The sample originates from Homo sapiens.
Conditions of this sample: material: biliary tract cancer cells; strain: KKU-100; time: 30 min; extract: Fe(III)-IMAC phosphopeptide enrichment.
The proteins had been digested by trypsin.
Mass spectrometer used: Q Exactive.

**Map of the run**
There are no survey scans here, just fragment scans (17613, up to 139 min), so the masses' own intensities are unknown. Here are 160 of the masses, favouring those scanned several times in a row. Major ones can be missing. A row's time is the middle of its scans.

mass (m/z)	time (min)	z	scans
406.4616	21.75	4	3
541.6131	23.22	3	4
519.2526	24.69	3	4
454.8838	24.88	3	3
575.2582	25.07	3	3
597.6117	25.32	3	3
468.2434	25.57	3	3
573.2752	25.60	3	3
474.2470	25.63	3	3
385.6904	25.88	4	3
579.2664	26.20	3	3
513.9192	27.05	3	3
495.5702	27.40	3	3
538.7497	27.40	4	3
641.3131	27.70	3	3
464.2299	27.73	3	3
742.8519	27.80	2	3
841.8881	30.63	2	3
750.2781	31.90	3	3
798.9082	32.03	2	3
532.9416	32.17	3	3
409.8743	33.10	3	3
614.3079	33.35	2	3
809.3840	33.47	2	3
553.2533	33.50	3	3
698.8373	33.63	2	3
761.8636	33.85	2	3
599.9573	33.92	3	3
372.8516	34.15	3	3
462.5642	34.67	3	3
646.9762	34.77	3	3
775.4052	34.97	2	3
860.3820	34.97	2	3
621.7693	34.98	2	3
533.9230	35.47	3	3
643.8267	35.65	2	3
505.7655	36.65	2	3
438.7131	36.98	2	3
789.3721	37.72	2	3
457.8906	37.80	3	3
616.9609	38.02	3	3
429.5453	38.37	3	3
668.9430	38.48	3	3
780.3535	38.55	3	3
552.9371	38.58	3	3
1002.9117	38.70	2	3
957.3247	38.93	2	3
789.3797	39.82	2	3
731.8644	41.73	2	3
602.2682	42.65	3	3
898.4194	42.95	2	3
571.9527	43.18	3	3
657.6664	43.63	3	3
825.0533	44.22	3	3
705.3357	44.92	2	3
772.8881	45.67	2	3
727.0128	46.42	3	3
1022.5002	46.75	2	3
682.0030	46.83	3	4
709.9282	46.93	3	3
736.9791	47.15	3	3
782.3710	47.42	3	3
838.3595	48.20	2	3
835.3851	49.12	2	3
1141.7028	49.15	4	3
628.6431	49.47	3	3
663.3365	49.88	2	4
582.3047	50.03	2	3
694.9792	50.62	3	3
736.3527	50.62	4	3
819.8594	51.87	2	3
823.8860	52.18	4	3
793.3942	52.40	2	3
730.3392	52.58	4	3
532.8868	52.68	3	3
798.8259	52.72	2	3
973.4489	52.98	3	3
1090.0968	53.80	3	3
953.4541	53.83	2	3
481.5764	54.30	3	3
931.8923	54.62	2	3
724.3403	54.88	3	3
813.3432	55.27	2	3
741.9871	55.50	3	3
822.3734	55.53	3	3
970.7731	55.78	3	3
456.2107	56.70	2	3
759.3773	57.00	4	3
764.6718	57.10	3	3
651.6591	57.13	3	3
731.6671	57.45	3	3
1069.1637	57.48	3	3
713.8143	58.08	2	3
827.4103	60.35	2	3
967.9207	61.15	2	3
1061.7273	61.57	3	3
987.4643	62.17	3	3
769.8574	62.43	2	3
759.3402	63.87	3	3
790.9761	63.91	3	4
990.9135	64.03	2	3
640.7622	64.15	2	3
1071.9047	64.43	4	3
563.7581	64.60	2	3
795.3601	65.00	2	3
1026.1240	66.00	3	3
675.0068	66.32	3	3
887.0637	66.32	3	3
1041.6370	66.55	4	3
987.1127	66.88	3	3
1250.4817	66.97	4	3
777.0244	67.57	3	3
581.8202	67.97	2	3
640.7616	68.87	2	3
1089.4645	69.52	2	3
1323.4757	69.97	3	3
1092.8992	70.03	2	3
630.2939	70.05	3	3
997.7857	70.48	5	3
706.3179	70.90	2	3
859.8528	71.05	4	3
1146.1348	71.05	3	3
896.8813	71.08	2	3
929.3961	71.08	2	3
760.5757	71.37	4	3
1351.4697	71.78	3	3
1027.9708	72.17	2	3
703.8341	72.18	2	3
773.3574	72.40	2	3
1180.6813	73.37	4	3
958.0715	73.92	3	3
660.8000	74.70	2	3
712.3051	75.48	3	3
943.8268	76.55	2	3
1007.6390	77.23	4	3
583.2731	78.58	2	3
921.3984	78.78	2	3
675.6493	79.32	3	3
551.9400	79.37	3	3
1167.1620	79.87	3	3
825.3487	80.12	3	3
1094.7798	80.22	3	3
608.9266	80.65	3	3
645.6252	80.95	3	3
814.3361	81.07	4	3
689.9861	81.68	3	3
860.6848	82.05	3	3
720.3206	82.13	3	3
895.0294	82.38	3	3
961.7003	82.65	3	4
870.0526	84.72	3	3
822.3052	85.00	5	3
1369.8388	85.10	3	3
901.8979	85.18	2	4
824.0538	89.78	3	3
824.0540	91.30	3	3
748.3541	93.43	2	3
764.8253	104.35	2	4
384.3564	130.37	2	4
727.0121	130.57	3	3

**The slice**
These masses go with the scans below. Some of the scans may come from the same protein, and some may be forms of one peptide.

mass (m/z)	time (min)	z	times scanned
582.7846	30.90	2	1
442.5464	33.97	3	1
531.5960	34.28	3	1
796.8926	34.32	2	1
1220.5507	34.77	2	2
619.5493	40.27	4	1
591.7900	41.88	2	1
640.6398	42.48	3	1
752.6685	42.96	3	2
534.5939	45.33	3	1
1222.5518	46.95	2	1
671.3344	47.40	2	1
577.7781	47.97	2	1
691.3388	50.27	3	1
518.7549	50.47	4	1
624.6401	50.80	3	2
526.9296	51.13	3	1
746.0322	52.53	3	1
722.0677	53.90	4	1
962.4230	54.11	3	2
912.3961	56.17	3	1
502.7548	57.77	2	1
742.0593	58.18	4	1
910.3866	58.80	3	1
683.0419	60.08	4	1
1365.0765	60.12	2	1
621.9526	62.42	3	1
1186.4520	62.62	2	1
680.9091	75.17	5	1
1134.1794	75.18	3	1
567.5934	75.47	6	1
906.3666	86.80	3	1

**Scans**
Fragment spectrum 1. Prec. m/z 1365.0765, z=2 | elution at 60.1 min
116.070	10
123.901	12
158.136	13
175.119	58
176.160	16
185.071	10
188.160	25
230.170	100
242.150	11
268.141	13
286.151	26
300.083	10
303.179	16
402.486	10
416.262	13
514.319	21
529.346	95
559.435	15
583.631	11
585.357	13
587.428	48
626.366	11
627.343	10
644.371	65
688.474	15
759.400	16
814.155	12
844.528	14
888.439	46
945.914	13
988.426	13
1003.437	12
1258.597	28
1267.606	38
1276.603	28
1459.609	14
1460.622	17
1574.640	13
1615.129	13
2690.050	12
Marked peaks: 175.119 (y1), 230.170 (cleaved tag), 242.150 (int. LQ), 286.151 (y2-NH3), 303.179 (y2), 416.262 (y3), 529.346 (y4), 559.435 (a1), 587.428 (b1), 626.366 (y5-H2O), 627.343 (y5-NH3), 644.371 (y5), 688.474 (b2), 759.400 (y6), 844.528 (b4-H3PO4), 888.439 (y7), 1459.609 (y12-H3PO4), 1460.622 (y12-H3PO4 isotope), 1574.640 (y13-H3PO4)
ID: (tmt)-K(tmt)TSS(ph)DDES(ph)EEDEDDLLQR - likely / (tmt)-K(tmt)TS(ph)SDDES(ph)EEDEDDLLQR - long shot
From: U3 small nucleolar RNA-associated protein 18 homolog (UTP18, Q9Y5J1)

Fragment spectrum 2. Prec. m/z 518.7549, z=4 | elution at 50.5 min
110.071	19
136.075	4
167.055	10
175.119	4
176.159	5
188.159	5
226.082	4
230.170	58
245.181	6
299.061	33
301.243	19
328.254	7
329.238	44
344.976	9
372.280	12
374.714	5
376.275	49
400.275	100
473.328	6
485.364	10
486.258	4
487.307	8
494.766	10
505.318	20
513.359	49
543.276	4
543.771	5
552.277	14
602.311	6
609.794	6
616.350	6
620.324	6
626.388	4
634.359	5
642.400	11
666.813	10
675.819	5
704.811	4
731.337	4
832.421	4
Marked peaks: 230.170 (cleaved tag), 301.243 (a1), 329.238 (b1), 372.280 (a2), 376.275 (y1), 400.275 (b2), 485.364 (a3), 487.307 (y2-H2O), 494.766 (y6-H3PO4^2), 505.318 (y2), 513.359 (b3), 552.277 (y7-H3PO4^2), 609.794 (y8-H3PO4^2), 616.350 (y3-H2O), 634.359 (y3), 642.400 (b4), 666.813 (y9-H3PO4^2), 731.337 (y10-H3PO4^2), 832.421 (y5-H3PO4)
ID: (tmt)-VALENDDRS(ph)EEEK(tmt) - near certain
From: Ataxin-2 (ATXN2, Q99700)

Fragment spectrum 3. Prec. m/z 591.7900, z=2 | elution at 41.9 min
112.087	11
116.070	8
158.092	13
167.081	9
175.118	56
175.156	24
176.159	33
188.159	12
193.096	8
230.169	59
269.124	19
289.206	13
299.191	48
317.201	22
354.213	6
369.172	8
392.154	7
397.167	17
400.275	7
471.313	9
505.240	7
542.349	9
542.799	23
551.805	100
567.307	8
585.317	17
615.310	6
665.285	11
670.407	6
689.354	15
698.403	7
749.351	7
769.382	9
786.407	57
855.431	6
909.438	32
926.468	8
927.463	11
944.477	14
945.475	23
Marked peaks: 112.087 (immonium R-NH3), 158.092 (y1-NH3), 175.118 (y1), 230.169 (cleaved tag), 269.124 (int. PGN), 369.172 (a1), 397.167 (b1), 542.799 (precursor-H3PO4^2), 567.307 (b4-H3PO4), 615.310 (y5-NH3), 665.285 (b4), 689.354 (y6), 769.382 (y7-NH3), 786.407 (y7)
ID: (tmt)-S(ph)PGNLTER - near certain
From: Sharpin (SHARPIN, Q9H0F6)

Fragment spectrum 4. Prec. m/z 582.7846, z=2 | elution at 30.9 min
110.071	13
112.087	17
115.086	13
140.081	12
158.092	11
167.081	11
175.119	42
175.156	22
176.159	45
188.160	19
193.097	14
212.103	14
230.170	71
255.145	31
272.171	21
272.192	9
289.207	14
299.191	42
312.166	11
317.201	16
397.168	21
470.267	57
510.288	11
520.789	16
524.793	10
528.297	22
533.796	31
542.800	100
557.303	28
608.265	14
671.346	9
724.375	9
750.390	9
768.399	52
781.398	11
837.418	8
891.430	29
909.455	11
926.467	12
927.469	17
Marked peaks: 112.087 (immonium R-NH3), 158.092 (y1-NH3), 175.119 (y1), 230.170 (cleaved tag), 255.145 (y2-NH3), 272.171 (y2), 397.168 (b1), 510.288 (b3-H3PO4), 533.796 (precursor-H3PO4^2), 557.303 (y5), 608.265 (b3), 671.346 (y6), 750.390 (y7-H2O), 768.399 (y7)
ID: (tmt)-S(ph)PNPSTPR - near certain
From: Ribosomal L1 domain-containing protein 1 (RSL1D1, O76021)

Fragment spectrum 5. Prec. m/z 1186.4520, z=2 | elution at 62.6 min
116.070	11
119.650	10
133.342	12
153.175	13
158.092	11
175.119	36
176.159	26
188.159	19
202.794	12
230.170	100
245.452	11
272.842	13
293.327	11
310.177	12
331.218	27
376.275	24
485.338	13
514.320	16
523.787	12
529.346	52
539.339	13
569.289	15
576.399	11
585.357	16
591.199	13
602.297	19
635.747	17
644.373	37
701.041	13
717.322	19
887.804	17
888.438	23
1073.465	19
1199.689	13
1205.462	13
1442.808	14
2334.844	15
Marked peaks: 158.092 (y1-NH3), 175.119 (y1), 230.170 (cleaved tag), 331.218 (b1), 529.346 (y4), 602.297 (b4-H3PO4), 644.373 (y5), 717.322 (b5-H3PO4), 888.438 (y7)
ID: (tmt)-TSS(ph)DDES(ph)EEDEDDLLQR - toss-up / (tmt)-TS(ph)SDDES(ph)EEDEDDLLQR - long shot
From: U3 small nucleolar RNA-associated protein 18 homolog (UTP18, Q9Y5J1)

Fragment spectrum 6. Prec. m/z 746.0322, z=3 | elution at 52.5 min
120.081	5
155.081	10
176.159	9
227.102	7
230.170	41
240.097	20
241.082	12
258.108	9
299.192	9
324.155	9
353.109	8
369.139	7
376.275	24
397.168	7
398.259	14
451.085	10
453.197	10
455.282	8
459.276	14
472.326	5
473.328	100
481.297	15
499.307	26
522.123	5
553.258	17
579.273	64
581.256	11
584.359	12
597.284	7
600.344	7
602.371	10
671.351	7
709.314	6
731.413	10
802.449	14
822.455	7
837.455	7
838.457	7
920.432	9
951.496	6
Marked peaks: 227.102 (int. PE), 230.170 (cleaved tag), 240.097 (int. EQ-H2O), 258.108 (int. EQ), 324.155 (int. PPE), 376.275 (y1), 397.168 (b1), 398.259 (b2-H3PO4), 453.197 (int. PPEE), 473.328 (y2), 499.307 (b3-H3PO4), 579.273 (b3-H2O), 581.256 (int. PPEEQ), 584.359 (y3-H2O), 597.284 (b3), 602.371 (y3), 709.314 (int. PPEEQQ), 731.413 (y4), 802.449 (y5), 822.455 (b6-H3PO4), 920.432 (b6), 951.496 (b7-H3PO4)
ID: (tmt)-S(ph)VTPPEEQQEAEEPK(tmt) - near certain
From: M-phase inducer phosphatase 2 (CDC25B, P30305)

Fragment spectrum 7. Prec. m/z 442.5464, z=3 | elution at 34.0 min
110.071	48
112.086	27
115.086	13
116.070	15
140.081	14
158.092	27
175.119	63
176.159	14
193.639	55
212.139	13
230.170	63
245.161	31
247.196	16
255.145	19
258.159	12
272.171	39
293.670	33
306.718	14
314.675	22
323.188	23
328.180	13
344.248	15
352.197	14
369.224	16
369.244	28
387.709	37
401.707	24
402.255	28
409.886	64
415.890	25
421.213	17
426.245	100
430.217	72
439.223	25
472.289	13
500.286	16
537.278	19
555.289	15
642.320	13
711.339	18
Marked peaks: 112.086 (immonium R-NH3), 158.092 (y1-NH3), 175.119 (y1), 193.639 (b1^2), 230.170 (cleaved tag), 255.145 (y2-NH3), 272.171 (y2), 293.670 (b3-H3PO4^2), 352.197 (y3-NH3), 369.224 (y3), 401.707 (b5-H3PO4^2), 409.886 (precursor-H3PO4^3), 426.245 (y4), 430.217 (b6-H3PO4^2), 500.286 (b2-NH3), 537.278 (y5-H2O), 555.289 (y5), 642.320 (y6), 711.339 (y7-H3PO4)
ID: (tmt)-RMS(ph)SEGPPR - near certain
From: Ataxin-2 (ATXN2, Q99700)

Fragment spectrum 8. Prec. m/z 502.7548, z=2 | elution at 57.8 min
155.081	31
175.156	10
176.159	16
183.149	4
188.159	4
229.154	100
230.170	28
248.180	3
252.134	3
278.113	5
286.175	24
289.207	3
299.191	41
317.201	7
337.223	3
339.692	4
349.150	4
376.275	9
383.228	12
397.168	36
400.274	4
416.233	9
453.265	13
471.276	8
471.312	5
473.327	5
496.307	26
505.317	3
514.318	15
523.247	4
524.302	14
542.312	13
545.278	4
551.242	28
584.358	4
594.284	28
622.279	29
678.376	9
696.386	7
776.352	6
Marked peaks: 155.081 (int. PG), 229.154 (y2), 230.170 (cleaved tag), 252.134 (int. PGP), 286.175 (y3), 383.228 (y4), 397.168 (b1), 453.265 (b3-H3PO4), 523.247 (a3), 524.302 (b4-H3PO4), 551.242 (b3), 594.284 (a4), 622.279 (b4), 678.376 (b6-H3PO4), 776.352 (b6)
ID: (tmt)-S(ph)PGAPGPL - near certain
From: Zyxin (ZYX, Q15942)

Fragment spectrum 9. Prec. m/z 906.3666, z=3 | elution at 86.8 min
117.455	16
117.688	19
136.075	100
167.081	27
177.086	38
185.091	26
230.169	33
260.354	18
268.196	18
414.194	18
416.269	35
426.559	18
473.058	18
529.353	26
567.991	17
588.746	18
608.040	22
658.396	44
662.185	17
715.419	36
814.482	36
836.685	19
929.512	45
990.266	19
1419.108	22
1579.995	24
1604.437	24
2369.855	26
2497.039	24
Marked peaks: 136.075 (immonium Y), 177.086 (y2), 230.169 (cleaved tag), 416.269 (b2), 529.353 (b3), 658.396 (b4), 715.419 (b5), 814.482 (b6), 929.512 (b7)
ID: (tmt)-SVIEGVDEDS(ph)DISDDEPS(ph)VYSA - toss-up / (tmt)-SVIEGVDEDSDIS(ph)DDEPS(ph)VYSA - long shot / (tmt)-SVIEGVDEDS(ph)DIS(ph)DDEPSVYSA - long shot / (tmt)-SVIEGVDEDSDISDDEPS(ph)VY(ph)SA - long shot
From: Lysosomal cobalamin transport escort protein LMBD1 (LMBRD1, Q9NUN5), if the peptide is right

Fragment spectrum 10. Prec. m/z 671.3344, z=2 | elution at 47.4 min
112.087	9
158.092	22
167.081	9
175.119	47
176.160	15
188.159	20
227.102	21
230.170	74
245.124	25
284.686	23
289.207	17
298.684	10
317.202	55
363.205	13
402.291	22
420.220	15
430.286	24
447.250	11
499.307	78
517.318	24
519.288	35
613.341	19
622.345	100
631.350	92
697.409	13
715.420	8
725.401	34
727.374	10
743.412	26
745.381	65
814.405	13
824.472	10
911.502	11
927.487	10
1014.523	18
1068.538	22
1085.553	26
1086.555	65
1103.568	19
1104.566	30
Marked peaks: 112.087 (immonium R-NH3), 158.092 (y1-NH3), 175.119 (y1), 227.102 (int. PE), 230.170 (cleaved tag), 245.124 (y2-NH3), 289.207 (a1), 317.202 (b1), 402.291 (a2), 420.220 (y4), 430.286 (b2), 499.307 (b3-H3PO4), 519.288 (y5), 622.345 (precursor-H3PO4^2), 725.401 (b5-H3PO4), 727.374 (y7-H2O), 745.381 (y7), 814.405 (y8-H3PO4), 824.472 (b6-H3PO4), 911.502 (b7-H3PO4), 927.487 (y9-H3PO4)
ID: (tmt)-SIS(ph)PEVSASR - near certain
From: Little elongation complex subunit 1 (ICE1, Q9Y2F5)

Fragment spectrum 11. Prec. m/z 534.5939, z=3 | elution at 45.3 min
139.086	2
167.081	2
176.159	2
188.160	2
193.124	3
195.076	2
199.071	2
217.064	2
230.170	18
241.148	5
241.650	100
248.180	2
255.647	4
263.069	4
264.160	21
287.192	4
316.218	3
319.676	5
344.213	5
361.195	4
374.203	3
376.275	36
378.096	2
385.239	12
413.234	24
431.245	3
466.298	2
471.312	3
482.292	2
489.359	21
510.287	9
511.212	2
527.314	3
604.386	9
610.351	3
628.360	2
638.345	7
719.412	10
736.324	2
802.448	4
Marked peaks: 230.170 (cleaved tag), 287.192 (b1), 316.218 (a2), 344.213 (b2), 376.275 (y1), 378.096 (int. M(ox)DD), 413.234 (b3-H3PO4), 489.359 (y2), 510.287 (b4-H3PO4), 511.212 (b3), 604.386 (y3), 638.345 (b5-H3PO4), 719.412 (y4), 736.324 (b5), 802.448 (y5-CH4SO)
ID: (tmt)-GGS(ph)PQM(ox)DDIK(tmt) - near certain
From: Translation initiation factor eIF2B subunit epsilon (EIF2B5, Q13144)

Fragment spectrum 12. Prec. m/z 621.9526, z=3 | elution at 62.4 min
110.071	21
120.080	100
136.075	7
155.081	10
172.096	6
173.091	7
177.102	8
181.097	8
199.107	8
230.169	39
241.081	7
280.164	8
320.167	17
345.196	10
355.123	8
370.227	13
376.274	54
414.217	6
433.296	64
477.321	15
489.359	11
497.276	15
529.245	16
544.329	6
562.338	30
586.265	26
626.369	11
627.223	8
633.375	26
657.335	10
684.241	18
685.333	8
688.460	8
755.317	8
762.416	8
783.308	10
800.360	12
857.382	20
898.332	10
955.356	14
Marked peaks: 120.080 (immonium F), 230.169 (cleaved tag), 345.196 (b1), 376.274 (y1), 414.217 (b2-H3PO4), 433.296 (y2), 529.245 (b3-H3PO4), 544.329 (y3-H2O), 562.338 (y3), 586.265 (b4-H3PO4), 627.223 (b3), 633.375 (y4), 684.241 (b4), 685.333 (b5-H3PO4), 755.317 (a5), 762.416 (y5), 783.308 (b5), 800.360 (b6-H3PO4), 857.382 (b7-H3PO4), 898.332 (b6), 955.356 (b7)
ID: (tmt)-DS(ph)DGVDGFEAEGK(tmt) - near certain
From: Zinc finger RNA-binding protein (ZFR, Q96KR1)

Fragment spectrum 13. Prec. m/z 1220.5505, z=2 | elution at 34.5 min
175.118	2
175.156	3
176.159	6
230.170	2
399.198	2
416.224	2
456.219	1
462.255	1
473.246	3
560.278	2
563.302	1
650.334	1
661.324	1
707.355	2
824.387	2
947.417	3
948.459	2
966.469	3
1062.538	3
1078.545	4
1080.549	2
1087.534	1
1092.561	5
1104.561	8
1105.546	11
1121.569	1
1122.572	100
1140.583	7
Marked peaks: no ion series assigned
ID: unidentified

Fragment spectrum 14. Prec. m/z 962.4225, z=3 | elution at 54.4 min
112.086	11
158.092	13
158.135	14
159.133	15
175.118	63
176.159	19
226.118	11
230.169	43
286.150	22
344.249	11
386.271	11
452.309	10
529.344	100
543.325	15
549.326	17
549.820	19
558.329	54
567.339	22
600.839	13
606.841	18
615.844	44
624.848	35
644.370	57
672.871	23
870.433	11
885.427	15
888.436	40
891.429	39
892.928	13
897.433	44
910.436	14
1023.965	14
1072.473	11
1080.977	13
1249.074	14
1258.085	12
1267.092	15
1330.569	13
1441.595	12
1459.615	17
Marked peaks: 112.086 (immonium R-NH3), 158.092 (y1-NH3), 175.118 (y1), 230.169 (cleaved tag), 286.150 (y2-NH3), 386.271 (b1), 529.344 (y4), 558.329 (b6-H3PO4^2), 615.844 (b7-H3PO4^2), 644.370 (y5), 870.433 (y7-H2O), 888.436 (y7), 1330.569 (y11-H3PO4), 1459.615 (y12-H3PO4)
ID: (tmt)-RK(tmt)TSS(ph)DDES(ph)EEDEDDLLQR - toss-up / (tmt)-RK(tmt)TS(ph)SDDES(ph)EEDEDDLLQR - long shot / (tmt)-RK(tmt)T(ph)SSDDES(ph)EEDEDDLLQR - long shot
From: U3 small nucleolar RNA-associated protein 18 homolog (UTP18, Q9Y5J1)

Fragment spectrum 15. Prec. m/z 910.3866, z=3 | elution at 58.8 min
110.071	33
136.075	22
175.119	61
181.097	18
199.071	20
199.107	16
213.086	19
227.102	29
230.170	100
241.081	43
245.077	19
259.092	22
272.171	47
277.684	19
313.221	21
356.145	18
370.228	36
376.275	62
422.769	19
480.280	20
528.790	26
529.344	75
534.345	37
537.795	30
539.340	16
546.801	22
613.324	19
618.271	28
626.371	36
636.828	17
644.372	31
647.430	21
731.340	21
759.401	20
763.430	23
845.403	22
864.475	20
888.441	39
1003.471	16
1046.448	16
Marked peaks: 175.119 (y1), 230.170 (cleaved tag), 422.769 (b4-H3PO4^2), 480.280 (b5-H3PO4^2), 529.344 (y4), 537.795 (b6-H3PO4^2), 644.372 (y5), 759.401 (y6), 888.441 (y7), 1003.471 (y8)
ID: (tmt)-K(tmt)TSS(ph)DDES(ph)EEDEDDLLQR - toss-up / (tmt)-K(tmt)TS(ph)SDDES(ph)EEDEDDLLQR - long shot / (tmt)-K(tmt)T(ph)SSDDES(ph)EEDEDDLLQR - long shot
From: U3 small nucleolar RNA-associated protein 18 homolog (UTP18, Q9Y5J1)

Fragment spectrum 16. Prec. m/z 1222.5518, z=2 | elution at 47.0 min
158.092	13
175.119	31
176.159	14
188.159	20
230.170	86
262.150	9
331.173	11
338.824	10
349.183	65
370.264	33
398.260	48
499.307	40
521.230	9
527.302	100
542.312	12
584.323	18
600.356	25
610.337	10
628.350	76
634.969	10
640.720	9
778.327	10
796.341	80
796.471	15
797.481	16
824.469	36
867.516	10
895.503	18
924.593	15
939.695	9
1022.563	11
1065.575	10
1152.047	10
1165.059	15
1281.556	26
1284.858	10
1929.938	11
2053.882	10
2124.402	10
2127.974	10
Marked peaks: 158.092 (y1-NH3), 175.119 (y1), 230.170 (cleaved tag), 262.150 (y2), 331.173 (y3-H2O), 349.183 (y3), 370.264 (a2), 398.260 (b2), 499.307 (a3), 521.230 (y5), 527.302 (b3), 600.356 (a4), 610.337 (b4-H2O), 628.350 (b4), 778.327 (y8-H2O), 796.341 (y8), 796.471 (a6), 797.481 (a6 isotope), 824.469 (b6), 867.516 (a7), 895.503 (b7), 1065.575 (b9-H3PO4), 1281.556 (y13)
ID: (tmt)-PAETPVATS(ph)PTATDSTSGDSSR - very likely / (tmt)-PAETPVAT(ph)SPTATDSTSGDSSR - long shot
From: UV excision repair protein RAD23 homolog B (RAD23B, P54727)

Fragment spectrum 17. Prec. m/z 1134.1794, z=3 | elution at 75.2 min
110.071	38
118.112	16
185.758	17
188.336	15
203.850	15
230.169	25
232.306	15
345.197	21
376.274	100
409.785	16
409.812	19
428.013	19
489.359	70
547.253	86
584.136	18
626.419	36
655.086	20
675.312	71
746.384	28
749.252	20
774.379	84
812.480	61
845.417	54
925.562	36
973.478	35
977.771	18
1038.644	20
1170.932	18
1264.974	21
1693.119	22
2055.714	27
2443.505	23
Marked peaks: 110.071 (immonium H), 230.169 (cleaved tag), 345.197 (b1), 376.274 (y1), 489.359 (y2), 547.253 (b3), 626.419 (y3), 675.312 (b4), 746.384 (a5), 774.379 (b5), 812.480 (y5), 845.417 (b6), 925.562 (y6), 973.478 (b7), 1038.644 (y7)
ID: (tmt)-DSDQVAQS(ph)DGEES(ph)PAAEEQLLGEHIK(tmt) - very likely
From: Protein transport protein Sec31A (SEC31A, O94979)

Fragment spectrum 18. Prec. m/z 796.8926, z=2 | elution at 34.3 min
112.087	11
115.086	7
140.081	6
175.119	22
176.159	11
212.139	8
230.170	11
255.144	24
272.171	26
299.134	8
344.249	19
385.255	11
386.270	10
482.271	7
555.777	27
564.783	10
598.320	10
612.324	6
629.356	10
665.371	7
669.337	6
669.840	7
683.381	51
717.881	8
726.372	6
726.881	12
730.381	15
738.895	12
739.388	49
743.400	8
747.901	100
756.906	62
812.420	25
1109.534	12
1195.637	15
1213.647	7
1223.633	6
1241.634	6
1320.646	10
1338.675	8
Marked peaks: 112.087 (immonium R-NH3), 175.119 (y1), 230.170 (cleaved tag), 255.144 (y2-NH3), 272.171 (y2), 299.134 (int. PSN), 385.255 (y3), 386.270 (b1), 482.271 (y4-NH3), 555.777 (b8-H3PO4^2), 612.324 (b3-NH3), 629.356 (b3), 665.371 (y6-H2O), 683.381 (y6), 726.372 (b4-NH3), 743.400 (b4), 747.901 (precursor-H3PO4^2), 812.420 (b5-H3PO4), 1109.534 (y10-H3PO4), 1223.633 (b9-H3PO4)
ID: (tmt)-RENNS(ph)PSNLPR - near certain
From: Sex comb on midleg-like protein 1 (SCML1, Q9UN30)

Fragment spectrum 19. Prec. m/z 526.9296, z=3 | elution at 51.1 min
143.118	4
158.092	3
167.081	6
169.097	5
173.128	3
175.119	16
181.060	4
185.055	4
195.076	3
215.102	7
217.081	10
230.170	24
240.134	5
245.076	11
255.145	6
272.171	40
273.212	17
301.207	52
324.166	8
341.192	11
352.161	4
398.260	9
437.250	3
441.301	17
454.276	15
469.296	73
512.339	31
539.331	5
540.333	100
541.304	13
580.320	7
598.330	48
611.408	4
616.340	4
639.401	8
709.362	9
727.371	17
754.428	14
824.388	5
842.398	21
Marked peaks: 158.092 (y1-NH3), 169.097 (int. PA), 175.119 (y1), 215.102 (int. VD), 217.081 (int. DE-CO), 230.170 (cleaved tag), 240.134 (int. PAA), 245.076 (int. DE), 255.145 (y2-NH3), 272.171 (y2), 273.212 (a1), 301.207 (b1), 341.192 (y3-H3PO4), 398.260 (b2), 441.301 (a3), 454.276 (y4-H3PO4), 469.296 (b3), 512.339 (a4), 540.333 (b4), 541.304 (y5-H3PO4), 598.330 (y6-H3PO4), 611.408 (a5), 639.401 (b5), 727.371 (y7-H3PO4), 754.428 (b6), 842.398 (y8-H3PO4)
ID: (tmt)-APAAVDEGSIS(ph)PR - near certain
From: DNA excision repair protein ERCC-5 (ERCC5, P28715)

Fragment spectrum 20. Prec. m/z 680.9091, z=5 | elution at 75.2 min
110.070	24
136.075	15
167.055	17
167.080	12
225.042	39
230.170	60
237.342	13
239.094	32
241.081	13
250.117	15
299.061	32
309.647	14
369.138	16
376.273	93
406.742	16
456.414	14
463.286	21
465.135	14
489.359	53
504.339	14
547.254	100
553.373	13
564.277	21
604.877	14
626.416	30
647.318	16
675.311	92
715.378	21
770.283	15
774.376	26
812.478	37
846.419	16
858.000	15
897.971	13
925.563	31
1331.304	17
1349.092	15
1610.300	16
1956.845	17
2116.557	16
The same neutral mass as scan 17, in a different charge state and at about the same time. Shared peaks include scan 17's b3, b4, b5, y1, y2, y3, y5 and y6.
Marked peaks: 110.070 (immonium H), 230.170 (cleaved tag), 376.273 (y1), 406.742 (y5^2), 463.286 (y6^2), 465.135 (int. ES(ph)PA), 489.359 (y2), 547.254 (b3), 626.416 (y3), 647.318 (a4), 675.311 (b4), 774.376 (b5), 812.478 (y5), 925.563 (y6)
ID: (tmt)-DSDQVAQS(ph)DGEES(ph)PAAEEQLLGEHIK(tmt) - very likely
From: Protein transport protein Sec31A (SEC31A, O94979)

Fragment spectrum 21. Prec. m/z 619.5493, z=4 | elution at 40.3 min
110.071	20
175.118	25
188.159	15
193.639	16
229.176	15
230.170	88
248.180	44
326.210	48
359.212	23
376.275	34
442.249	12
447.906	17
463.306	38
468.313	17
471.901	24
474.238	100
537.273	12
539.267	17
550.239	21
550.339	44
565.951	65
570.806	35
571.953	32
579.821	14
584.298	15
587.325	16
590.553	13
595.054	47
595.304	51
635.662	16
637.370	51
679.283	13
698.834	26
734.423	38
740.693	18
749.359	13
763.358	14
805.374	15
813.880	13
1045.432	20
Marked peaks: 230.170 (cleaved tag), 359.212 (b1), 376.275 (y1), 463.306 (y2), 474.238 (b2), 550.339 (y3), 587.325 (b3), 595.054 (precursor-H3PO4^4), 595.304 (precursor-H3PO4^4 isotope), 637.370 (y4), 734.423 (y5)
ID: (tmt)-EDLQSSRDRDET(ph)PSSSK(tmt) - toss-up / (tmt)-EDLQS(ph)SRDRDETPSSSK(tmt) - long shot / (tmt)-EDLQSS(ph)RDRDETPSSSK(tmt) - long shot
From: Endoplasmic reticulum membrane adapter protein XK (XK, P51811)

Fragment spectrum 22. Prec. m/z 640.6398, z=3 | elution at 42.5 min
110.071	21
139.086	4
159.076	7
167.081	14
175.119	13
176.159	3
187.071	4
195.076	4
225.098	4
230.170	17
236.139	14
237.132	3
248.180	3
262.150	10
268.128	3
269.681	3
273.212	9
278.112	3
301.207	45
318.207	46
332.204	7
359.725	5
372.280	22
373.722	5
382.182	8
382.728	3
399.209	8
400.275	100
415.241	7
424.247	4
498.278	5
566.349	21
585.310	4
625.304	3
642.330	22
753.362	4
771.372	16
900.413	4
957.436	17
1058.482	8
Marked peaks: 110.071 (immonium H), 159.076 (int. TG), 175.119 (y1), 187.071 (int. GE), 225.098 (int. HS), 230.170 (cleaved tag), 237.132 (int. VH), 262.150 (y2), 273.212 (a1), 301.207 (b1), 372.280 (a2), 382.182 (y3-NH3), 399.209 (y3), 400.275 (b2), 498.278 (y4), 566.349 (b4-H3PO4), 585.310 (y5), 625.304 (y6-NH3), 642.330 (y6), 753.362 (y7-H2O), 771.372 (y7), 900.413 (y8), 957.436 (y9), 1058.482 (y10)
ID: (tmt)-AVPS(ph)PTTGEEGSVHSR - near certain
From: NHS-like protein 1 (NHSL1, Q5SYE7)

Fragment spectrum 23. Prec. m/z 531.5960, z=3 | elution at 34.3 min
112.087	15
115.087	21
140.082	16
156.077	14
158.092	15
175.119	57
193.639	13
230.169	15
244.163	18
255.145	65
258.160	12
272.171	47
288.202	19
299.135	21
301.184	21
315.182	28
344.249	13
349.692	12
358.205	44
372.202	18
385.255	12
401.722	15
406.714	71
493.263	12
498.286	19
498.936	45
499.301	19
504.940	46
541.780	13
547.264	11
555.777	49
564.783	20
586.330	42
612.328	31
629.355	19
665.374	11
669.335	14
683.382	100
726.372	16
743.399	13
Same neutral mass as scan 18, in a different charge state and at about the same time. Shared peaks include that scan's b3, b4, y1, y2, y3 and y6.
Marked peaks: 112.087 (immonium R-NH3), 158.092 (y1-NH3), 175.119 (y1), 193.639 (b1^2), 230.169 (cleaved tag), 255.145 (y2-NH3), 258.160 (b2^2), 272.171 (y2), 299.135 (int. PSN), 315.182 (b3^2), 372.202 (b4^2), 385.255 (y3), 406.714 (b5-H3PO4^2), 498.286 (b2-NH3), 498.936 (precursor-H3PO4^3), 499.301 (y4), 555.777 (b8-H3PO4^2), 586.330 (y5), 612.328 (b3-NH3), 629.355 (b3), 665.374 (y6-H2O), 683.382 (y6), 726.372 (b4-NH3), 743.399 (b4)
ID: (tmt)-RENNS(ph)PSNLPR - near certain
From: Sex comb on midleg-like protein 1 (SCML1, Q9UN30)

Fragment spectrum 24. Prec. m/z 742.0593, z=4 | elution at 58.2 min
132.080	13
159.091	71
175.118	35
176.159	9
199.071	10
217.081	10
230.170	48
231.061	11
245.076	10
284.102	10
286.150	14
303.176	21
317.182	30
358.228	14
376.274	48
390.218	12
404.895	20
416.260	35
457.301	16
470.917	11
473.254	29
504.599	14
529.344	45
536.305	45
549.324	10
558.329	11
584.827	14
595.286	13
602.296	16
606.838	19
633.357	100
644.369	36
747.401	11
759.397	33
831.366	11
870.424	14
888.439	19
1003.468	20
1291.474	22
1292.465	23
Marked peaks: 175.118 (y1), 230.170 (cleaved tag), 286.150 (y2-NH3), 303.176 (y2), 416.260 (y3), 457.301 (b4-H3PO4^2), 529.344 (y4), 644.369 (y5), 759.397 (y6), 870.424 (y7-H2O), 888.439 (y7), 1003.468 (y8)
ID: (tmt)-RK(tmt)TS(ph)S(ph)DDES(ph)EEDEDDLLQR - toss-up / (tmt)-RK(tmt)T(ph)SS(ph)DDES(ph)EEDEDDLLQR - long shot
From: U3 small nucleolar RNA-associated protein 18 homolog (UTP18, Q9Y5J1), if the peptide is right

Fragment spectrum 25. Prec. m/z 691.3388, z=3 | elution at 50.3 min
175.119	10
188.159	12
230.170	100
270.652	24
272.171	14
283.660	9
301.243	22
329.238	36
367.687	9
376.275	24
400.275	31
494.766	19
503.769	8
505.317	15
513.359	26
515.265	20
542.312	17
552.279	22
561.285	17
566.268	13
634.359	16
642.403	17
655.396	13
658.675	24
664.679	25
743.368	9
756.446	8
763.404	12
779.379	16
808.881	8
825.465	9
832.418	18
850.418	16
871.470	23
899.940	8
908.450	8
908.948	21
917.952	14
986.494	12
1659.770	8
The same neutral mass as scan 2, in a different charge state and at about the same time. Shared peaks include scan 2's b1, b2, b3, b4, y1, y2 and y3.
Marked peaks: 230.170 (cleaved tag), 301.243 (a1), 329.238 (b1), 376.275 (y1), 400.275 (b2), 494.766 (y6-H3PO4^2), 505.317 (y2), 513.359 (b3), 552.279 (y7-H3PO4^2), 634.359 (y3), 642.403 (b4), 658.675 (precursor-H3PO4^3), 756.446 (b5), 763.404 (y4), 832.418 (y5-H3PO4), 871.470 (b6), 986.494 (b7)
ID: (tmt)-VALENDDRS(ph)EEEK(tmt) - near certain
From: Ataxin-2 (ATXN2, Q99700)

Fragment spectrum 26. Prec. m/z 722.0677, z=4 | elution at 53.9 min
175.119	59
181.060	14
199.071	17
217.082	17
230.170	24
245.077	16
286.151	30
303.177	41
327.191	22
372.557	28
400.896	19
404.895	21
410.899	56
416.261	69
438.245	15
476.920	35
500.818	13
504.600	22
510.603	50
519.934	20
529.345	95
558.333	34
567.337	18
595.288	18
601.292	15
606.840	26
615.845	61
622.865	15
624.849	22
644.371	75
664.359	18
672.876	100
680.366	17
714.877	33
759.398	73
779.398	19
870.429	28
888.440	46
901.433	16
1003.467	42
Marked peaks: 175.119 (y1), 217.082 (int. DE-CO), 230.170 (cleaved tag), 245.077 (int. DE), 286.151 (y2-NH3), 303.177 (y2), 416.261 (y3), 500.818 (b5-H3PO4^2), 529.345 (y4), 558.333 (b6-H3PO4^2), 615.845 (b7-H3PO4^2), 644.371 (y5), 680.366 (b8-H3PO4^2), 759.398 (y6), 870.429 (y7-H2O), 888.440 (y7), 1003.467 (y8)
ID: (tmt)-RK(tmt)TSS(ph)DDES(ph)EEDEDDLLQR - toss-up / (tmt)-RK(tmt)TS(ph)SDDES(ph)EEDEDDLLQR - long shot / (tmt)-RK(tmt)T(ph)SSDDES(ph)EEDEDDLLQR - long shot
From: U3 small nucleolar RNA-associated protein 18 homolog (UTP18, Q9Y5J1)

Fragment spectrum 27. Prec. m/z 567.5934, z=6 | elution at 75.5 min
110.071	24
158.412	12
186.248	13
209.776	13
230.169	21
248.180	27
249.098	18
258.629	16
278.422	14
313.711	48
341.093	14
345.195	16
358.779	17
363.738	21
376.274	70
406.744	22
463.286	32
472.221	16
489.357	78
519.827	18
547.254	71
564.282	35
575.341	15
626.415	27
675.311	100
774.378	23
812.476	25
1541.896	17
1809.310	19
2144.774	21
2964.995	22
The same neutral mass as scan 17, at another charge and at about the same time. Recurring here: that scan's b1, b3, b4, b5, y1, y2, y3 and y5.
Marked peaks: 110.071 (immonium H), 230.169 (cleaved tag), 313.711 (y3^2), 345.195 (b1), 376.274 (y1), 406.744 (y5^2), 463.286 (y6^2), 489.357 (y2), 519.827 (y7^2), 547.254 (b3), 575.341 (y8-NH3^2), 626.415 (y3), 675.311 (b4), 774.378 (b5), 812.476 (y5)
ID: (tmt)-DSDQVAQS(ph)DGEES(ph)PAAEEQLLGEHIK(tmt) - very likely
From: Protein transport protein Sec31A (SEC31A, O94979)

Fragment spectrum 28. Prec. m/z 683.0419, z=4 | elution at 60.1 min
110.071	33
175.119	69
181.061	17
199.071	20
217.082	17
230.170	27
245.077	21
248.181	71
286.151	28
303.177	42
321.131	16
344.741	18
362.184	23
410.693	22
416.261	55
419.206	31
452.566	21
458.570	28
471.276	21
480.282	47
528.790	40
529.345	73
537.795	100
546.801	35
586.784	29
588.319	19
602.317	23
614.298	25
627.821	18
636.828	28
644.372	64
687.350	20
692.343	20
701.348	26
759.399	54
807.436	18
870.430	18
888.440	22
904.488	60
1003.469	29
Marked peaks: 175.119 (y1), 217.082 (int. DE-CO), 230.170 (cleaved tag), 245.077 (int. DE), 286.151 (y2-NH3), 303.177 (y2), 344.741 (b2^2), 416.261 (y3), 480.282 (b5-H3PO4^2), 529.345 (y4), 537.795 (b6-H3PO4^2), 586.784 (b6^2), 602.317 (b7-H3PO4^2), 644.372 (y5), 759.399 (y6), 870.430 (y7-H2O), 888.440 (y7), 1003.469 (y8)
ID: (tmt)-K(tmt)TSS(ph)DDES(ph)EEDEDDLLQR - toss-up / (tmt)-K(tmt)TS(ph)SDDES(ph)EEDEDDLLQR - toss-up / (tmt)-K(tmt)T(ph)SSDDES(ph)EEDEDDLLQR - long shot
From: U3 small nucleolar RNA-associated protein 18 homolog (UTP18, Q9Y5J1)

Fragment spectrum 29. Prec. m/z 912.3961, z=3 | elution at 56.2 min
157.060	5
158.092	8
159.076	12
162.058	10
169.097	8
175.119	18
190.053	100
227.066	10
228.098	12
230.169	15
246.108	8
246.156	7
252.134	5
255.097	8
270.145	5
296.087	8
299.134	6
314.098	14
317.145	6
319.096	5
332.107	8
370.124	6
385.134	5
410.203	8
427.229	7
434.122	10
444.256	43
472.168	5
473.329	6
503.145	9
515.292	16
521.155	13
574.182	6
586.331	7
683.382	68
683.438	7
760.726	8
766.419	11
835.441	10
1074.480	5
Marked peaks: 158.092 (y1-NH3), 159.076 (int. SA), 162.058 (a1), 169.097 (int. PA), 175.119 (y1), 190.053 (b1), 228.098 (int. SAS-H2O), 246.108 (int. SAS), 246.156 (y2), 252.134 (int. APT-H2O), 255.097 (b2-CH4SO), 270.145 (int. APT), 314.098 (int. EDS-H2O), 317.145 (int. SASA), 319.096 (b2), 332.107 (int. EDS), 370.124 (b3-CH4SO), 427.229 (y4-NH3), 434.122 (b3), 444.256 (y4), 503.145 (b4-H2O), 515.292 (y5), 521.155 (b4), 574.182 (b5-H2O), 586.331 (y6), 683.382 (y7), 766.419 (y8-H3PO4)
ID: (ac)-M(ox)EDSASASLSSAAATGTSTST(ph)PAAPTAR - toss-up / (ac)-M(ox)EDSASASLSSAAATGTS(ph)TSTPAAPTAR - long shot / (ac)-M(ox)EDSASASLSSAAATGTST(ph)STPAAPTAR - long shot
From: Ribosomal L1 domain-containing protein 1 (RSL1D1, O76021), if the peptide is right

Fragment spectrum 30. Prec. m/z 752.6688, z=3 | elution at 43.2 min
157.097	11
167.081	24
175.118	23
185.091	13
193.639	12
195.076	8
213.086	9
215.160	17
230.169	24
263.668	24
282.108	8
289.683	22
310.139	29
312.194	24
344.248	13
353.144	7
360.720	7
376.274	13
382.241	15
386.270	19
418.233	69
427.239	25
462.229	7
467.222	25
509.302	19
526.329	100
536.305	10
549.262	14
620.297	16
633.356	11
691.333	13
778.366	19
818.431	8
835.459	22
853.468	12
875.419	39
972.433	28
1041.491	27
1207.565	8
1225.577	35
Marked peaks: 157.097 (int. PS-CO), 167.081 (int. PS-H2O), 175.118 (y1), 185.091 (int. PS), 193.639 (b1^2), 213.086 (int. PD), 230.169 (cleaved tag), 263.668 (b3-H3PO4^2), 310.139 (int. PPD), 312.194 (b4-H3PO4^2), 360.720 (b5-H3PO4^2), 386.270 (b1), 418.233 (b6-H3PO4^2), 462.229 (y4), 467.222 (b6^2), 526.329 (b3-H3PO4), 549.262 (y5), 620.297 (y6), 691.333 (y7), 778.366 (y8), 835.459 (b6-H3PO4), 875.419 (y9), 1041.491 (y11-H3PO4), 1225.577 (y13-H3PO4)
ID: (tmt)-RAS(ph)PPDPSPS(ph)PSAASASER - very likely / (tmt)-RAS(ph)PPDPS(ph)PSPSAASASER - long shot
From: Little elongation complex subunit 1 (ICE1, Q9Y2F5)

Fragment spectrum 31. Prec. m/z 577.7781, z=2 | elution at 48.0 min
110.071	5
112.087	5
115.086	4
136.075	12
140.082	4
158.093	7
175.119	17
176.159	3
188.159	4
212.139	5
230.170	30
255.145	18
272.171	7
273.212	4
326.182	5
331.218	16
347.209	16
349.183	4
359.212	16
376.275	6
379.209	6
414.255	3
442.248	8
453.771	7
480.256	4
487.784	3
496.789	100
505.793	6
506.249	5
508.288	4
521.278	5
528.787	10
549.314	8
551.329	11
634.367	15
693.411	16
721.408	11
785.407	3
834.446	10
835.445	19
Marked peaks: 112.087 (immonium R-NH3), 158.093 (y1-NH3), 175.119 (y1), 230.170 (cleaved tag), 255.145 (y2-NH3), 272.171 (y2), 331.218 (a1), 359.212 (b1), 442.248 (b2-CH4SO), 506.249 (b2), 528.787 (precursor-H3PO4^2), 551.329 (y5-H3PO4), 785.407 (b5-H3PO4)
ID: (tmt)-EM(ox)PS(ph)LPR - near certain
From: Phospholipase D1 (PLD1, Q13393) (or a close relative)

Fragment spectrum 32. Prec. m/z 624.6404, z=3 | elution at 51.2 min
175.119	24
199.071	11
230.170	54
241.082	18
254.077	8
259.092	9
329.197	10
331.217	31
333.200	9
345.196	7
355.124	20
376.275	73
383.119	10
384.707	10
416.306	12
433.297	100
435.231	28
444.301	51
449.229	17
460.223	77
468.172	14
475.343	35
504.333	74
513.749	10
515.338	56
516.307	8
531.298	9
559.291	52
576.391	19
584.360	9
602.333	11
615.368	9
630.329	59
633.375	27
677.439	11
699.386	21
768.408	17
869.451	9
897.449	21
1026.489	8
Marked peaks: 230.170 (cleaved tag), 345.196 (b1), 376.275 (y1), 460.223 (b2), 475.343 (y2), 531.298 (a3), 559.291 (b3), 576.391 (y3), 602.333 (a4), 630.329 (b4), 677.439 (y4)
ID: (tmt)-DDVAPES(ph)GDTTVK(tmt) - very likely
From: Ribosomal L1 domain-containing protein 1 (RSL1D1, O76021)

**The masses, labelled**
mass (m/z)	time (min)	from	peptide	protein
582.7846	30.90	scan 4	(tmt)-S(ph)PNPSTPR	RSL1D1
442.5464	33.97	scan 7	(tmt)-RMS(ph)SEGPPR	ATXN2
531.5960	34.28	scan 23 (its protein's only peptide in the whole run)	(tmt)-RENNS(ph)PSNLPR	SCML1 (rests on one peptide)
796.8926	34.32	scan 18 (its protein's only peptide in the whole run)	(tmt)-RENNS(ph)PSNLPR	SCML1 (rests on one peptide)
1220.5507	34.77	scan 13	unlabelled	-
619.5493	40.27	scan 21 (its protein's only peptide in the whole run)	(tmt)-EDLQSSRDRDET(ph)PSSSK(tmt) (site uncertain)	XK (rests on one peptide)
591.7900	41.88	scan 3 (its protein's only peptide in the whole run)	(tmt)-S(ph)PGNLTER	SHARPIN (rests on one peptide)
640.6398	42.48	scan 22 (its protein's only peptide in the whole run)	(tmt)-AVPS(ph)PTTGEEGSVHSR	NHSL1 (rests on one peptide)
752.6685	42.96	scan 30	(tmt)-RAS(ph)PPDPSPS(ph)PSAASASER (site uncertain)	ICE1
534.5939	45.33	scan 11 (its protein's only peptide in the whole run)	(tmt)-GGS(ph)PQM(ox)DDIK(tmt)	EIF2B5 (rests on one peptide)
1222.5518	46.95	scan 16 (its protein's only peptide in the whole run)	(tmt)-PAETPVATS(ph)PTATDSTSGDSSR (site uncertain)	RAD23B (rests on one peptide)
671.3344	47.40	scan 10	(tmt)-SIS(ph)PEVSASR	ICE1
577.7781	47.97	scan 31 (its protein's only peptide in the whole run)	(tmt)-EM(ox)PS(ph)LPR	PLD1 (or a close relative) (rests on one peptide)
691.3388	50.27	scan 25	(tmt)-VALENDDRS(ph)EEEK(tmt)	ATXN2
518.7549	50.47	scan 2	(tmt)-VALENDDRS(ph)EEEK(tmt)	ATXN2
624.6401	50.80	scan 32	(tmt)-DDVAPES(ph)GDTTVK(tmt)	RSL1D1
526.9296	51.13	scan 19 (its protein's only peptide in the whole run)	(tmt)-APAAVDEGSIS(ph)PR	ERCC5 (rests on one peptide)
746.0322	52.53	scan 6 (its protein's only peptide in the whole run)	(tmt)-S(ph)VTPPEEQQEAEEPK(tmt)	CDC25B (rests on one peptide)
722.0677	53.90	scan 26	(tmt)-RK(tmt)TSS(ph)DDES(ph)EEDEDDLLQR (site uncertain)	UTP18
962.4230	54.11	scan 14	(tmt)-RK(tmt)TSS(ph)DDES(ph)EEDEDDLLQR (site uncertain)	UTP18
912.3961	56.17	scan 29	(ac)-M(ox)EDSASASLSSAAATGTSTST(ph)PAAPTAR (uncertain)	RSL1D1, if the peptide is right
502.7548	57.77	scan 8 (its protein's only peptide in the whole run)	(tmt)-S(ph)PGAPGPL	ZYX (rests on one peptide)
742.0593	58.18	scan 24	(tmt)-RK(tmt)TS(ph)S(ph)DDES(ph)EEDEDDLLQR (uncertain)	UTP18, if the peptide is right
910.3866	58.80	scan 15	(tmt)-K(tmt)TSS(ph)DDES(ph)EEDEDDLLQR (site uncertain)	UTP18
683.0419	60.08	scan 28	(tmt)-K(tmt)TSS(ph)DDES(ph)EEDEDDLLQR (site uncertain)	UTP18
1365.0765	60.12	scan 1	(tmt)-K(tmt)TSS(ph)DDES(ph)EEDEDDLLQR (site uncertain)	UTP18
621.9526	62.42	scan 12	(tmt)-DS(ph)DGVDGFEAEGK(tmt)	ZFR
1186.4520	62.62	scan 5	(tmt)-TSS(ph)DDES(ph)EEDEDDLLQR (site uncertain)	UTP18
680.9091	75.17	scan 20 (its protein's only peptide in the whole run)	(tmt)-DSDQVAQS(ph)DGEES(ph)PAAEEQLLGEHIK(tmt)	SEC31A (rests on one peptide)
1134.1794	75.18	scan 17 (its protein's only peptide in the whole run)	(tmt)-DSDQVAQS(ph)DGEES(ph)PAAEEQLLGEHIK(tmt)	SEC31A (rests on one peptide)
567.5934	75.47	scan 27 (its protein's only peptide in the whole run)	(tmt)-DSDQVAQS(ph)DGEES(ph)PAAEEQLLGEHIK(tmt)	SEC31A (rests on one peptide)
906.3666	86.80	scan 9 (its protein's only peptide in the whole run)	(tmt)-SVIEGVDEDS(ph)DISDDEPS(ph)VYSA (only a guess)	LMBRD1, if the peptide is right (rests on one peptide)

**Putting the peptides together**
- Scans 1, 5, 14, 15, 26 and 28: 3 peptides of U3 small nucleolar RNA-associated protein 18 homolog (UTP18, Q9Y5J1). These scans cover residues 202-220 of its 556 residues. Scan 24 may belong here too.
- Scans 2, 7 and 25: 2 peptides of Ataxin-2 (ATXN2, Q99700). These scans cover residues 458-470 and 614-622 of its 1313 residues.
- Scans 4 and 32: 2 peptides of Ribosomal L1 domain-containing protein 1 (RSL1D1, O76021). These scans cover residues 319-331 and 396-403 of its 490 residues. Scan 29 may belong here too.
- Scans 10 and 30: 2 peptides of Little elongation complex subunit 1 (ICE1, Q9Y2F5). These scans cover residues 923-932 and 1690-1708 of its 2266 residues.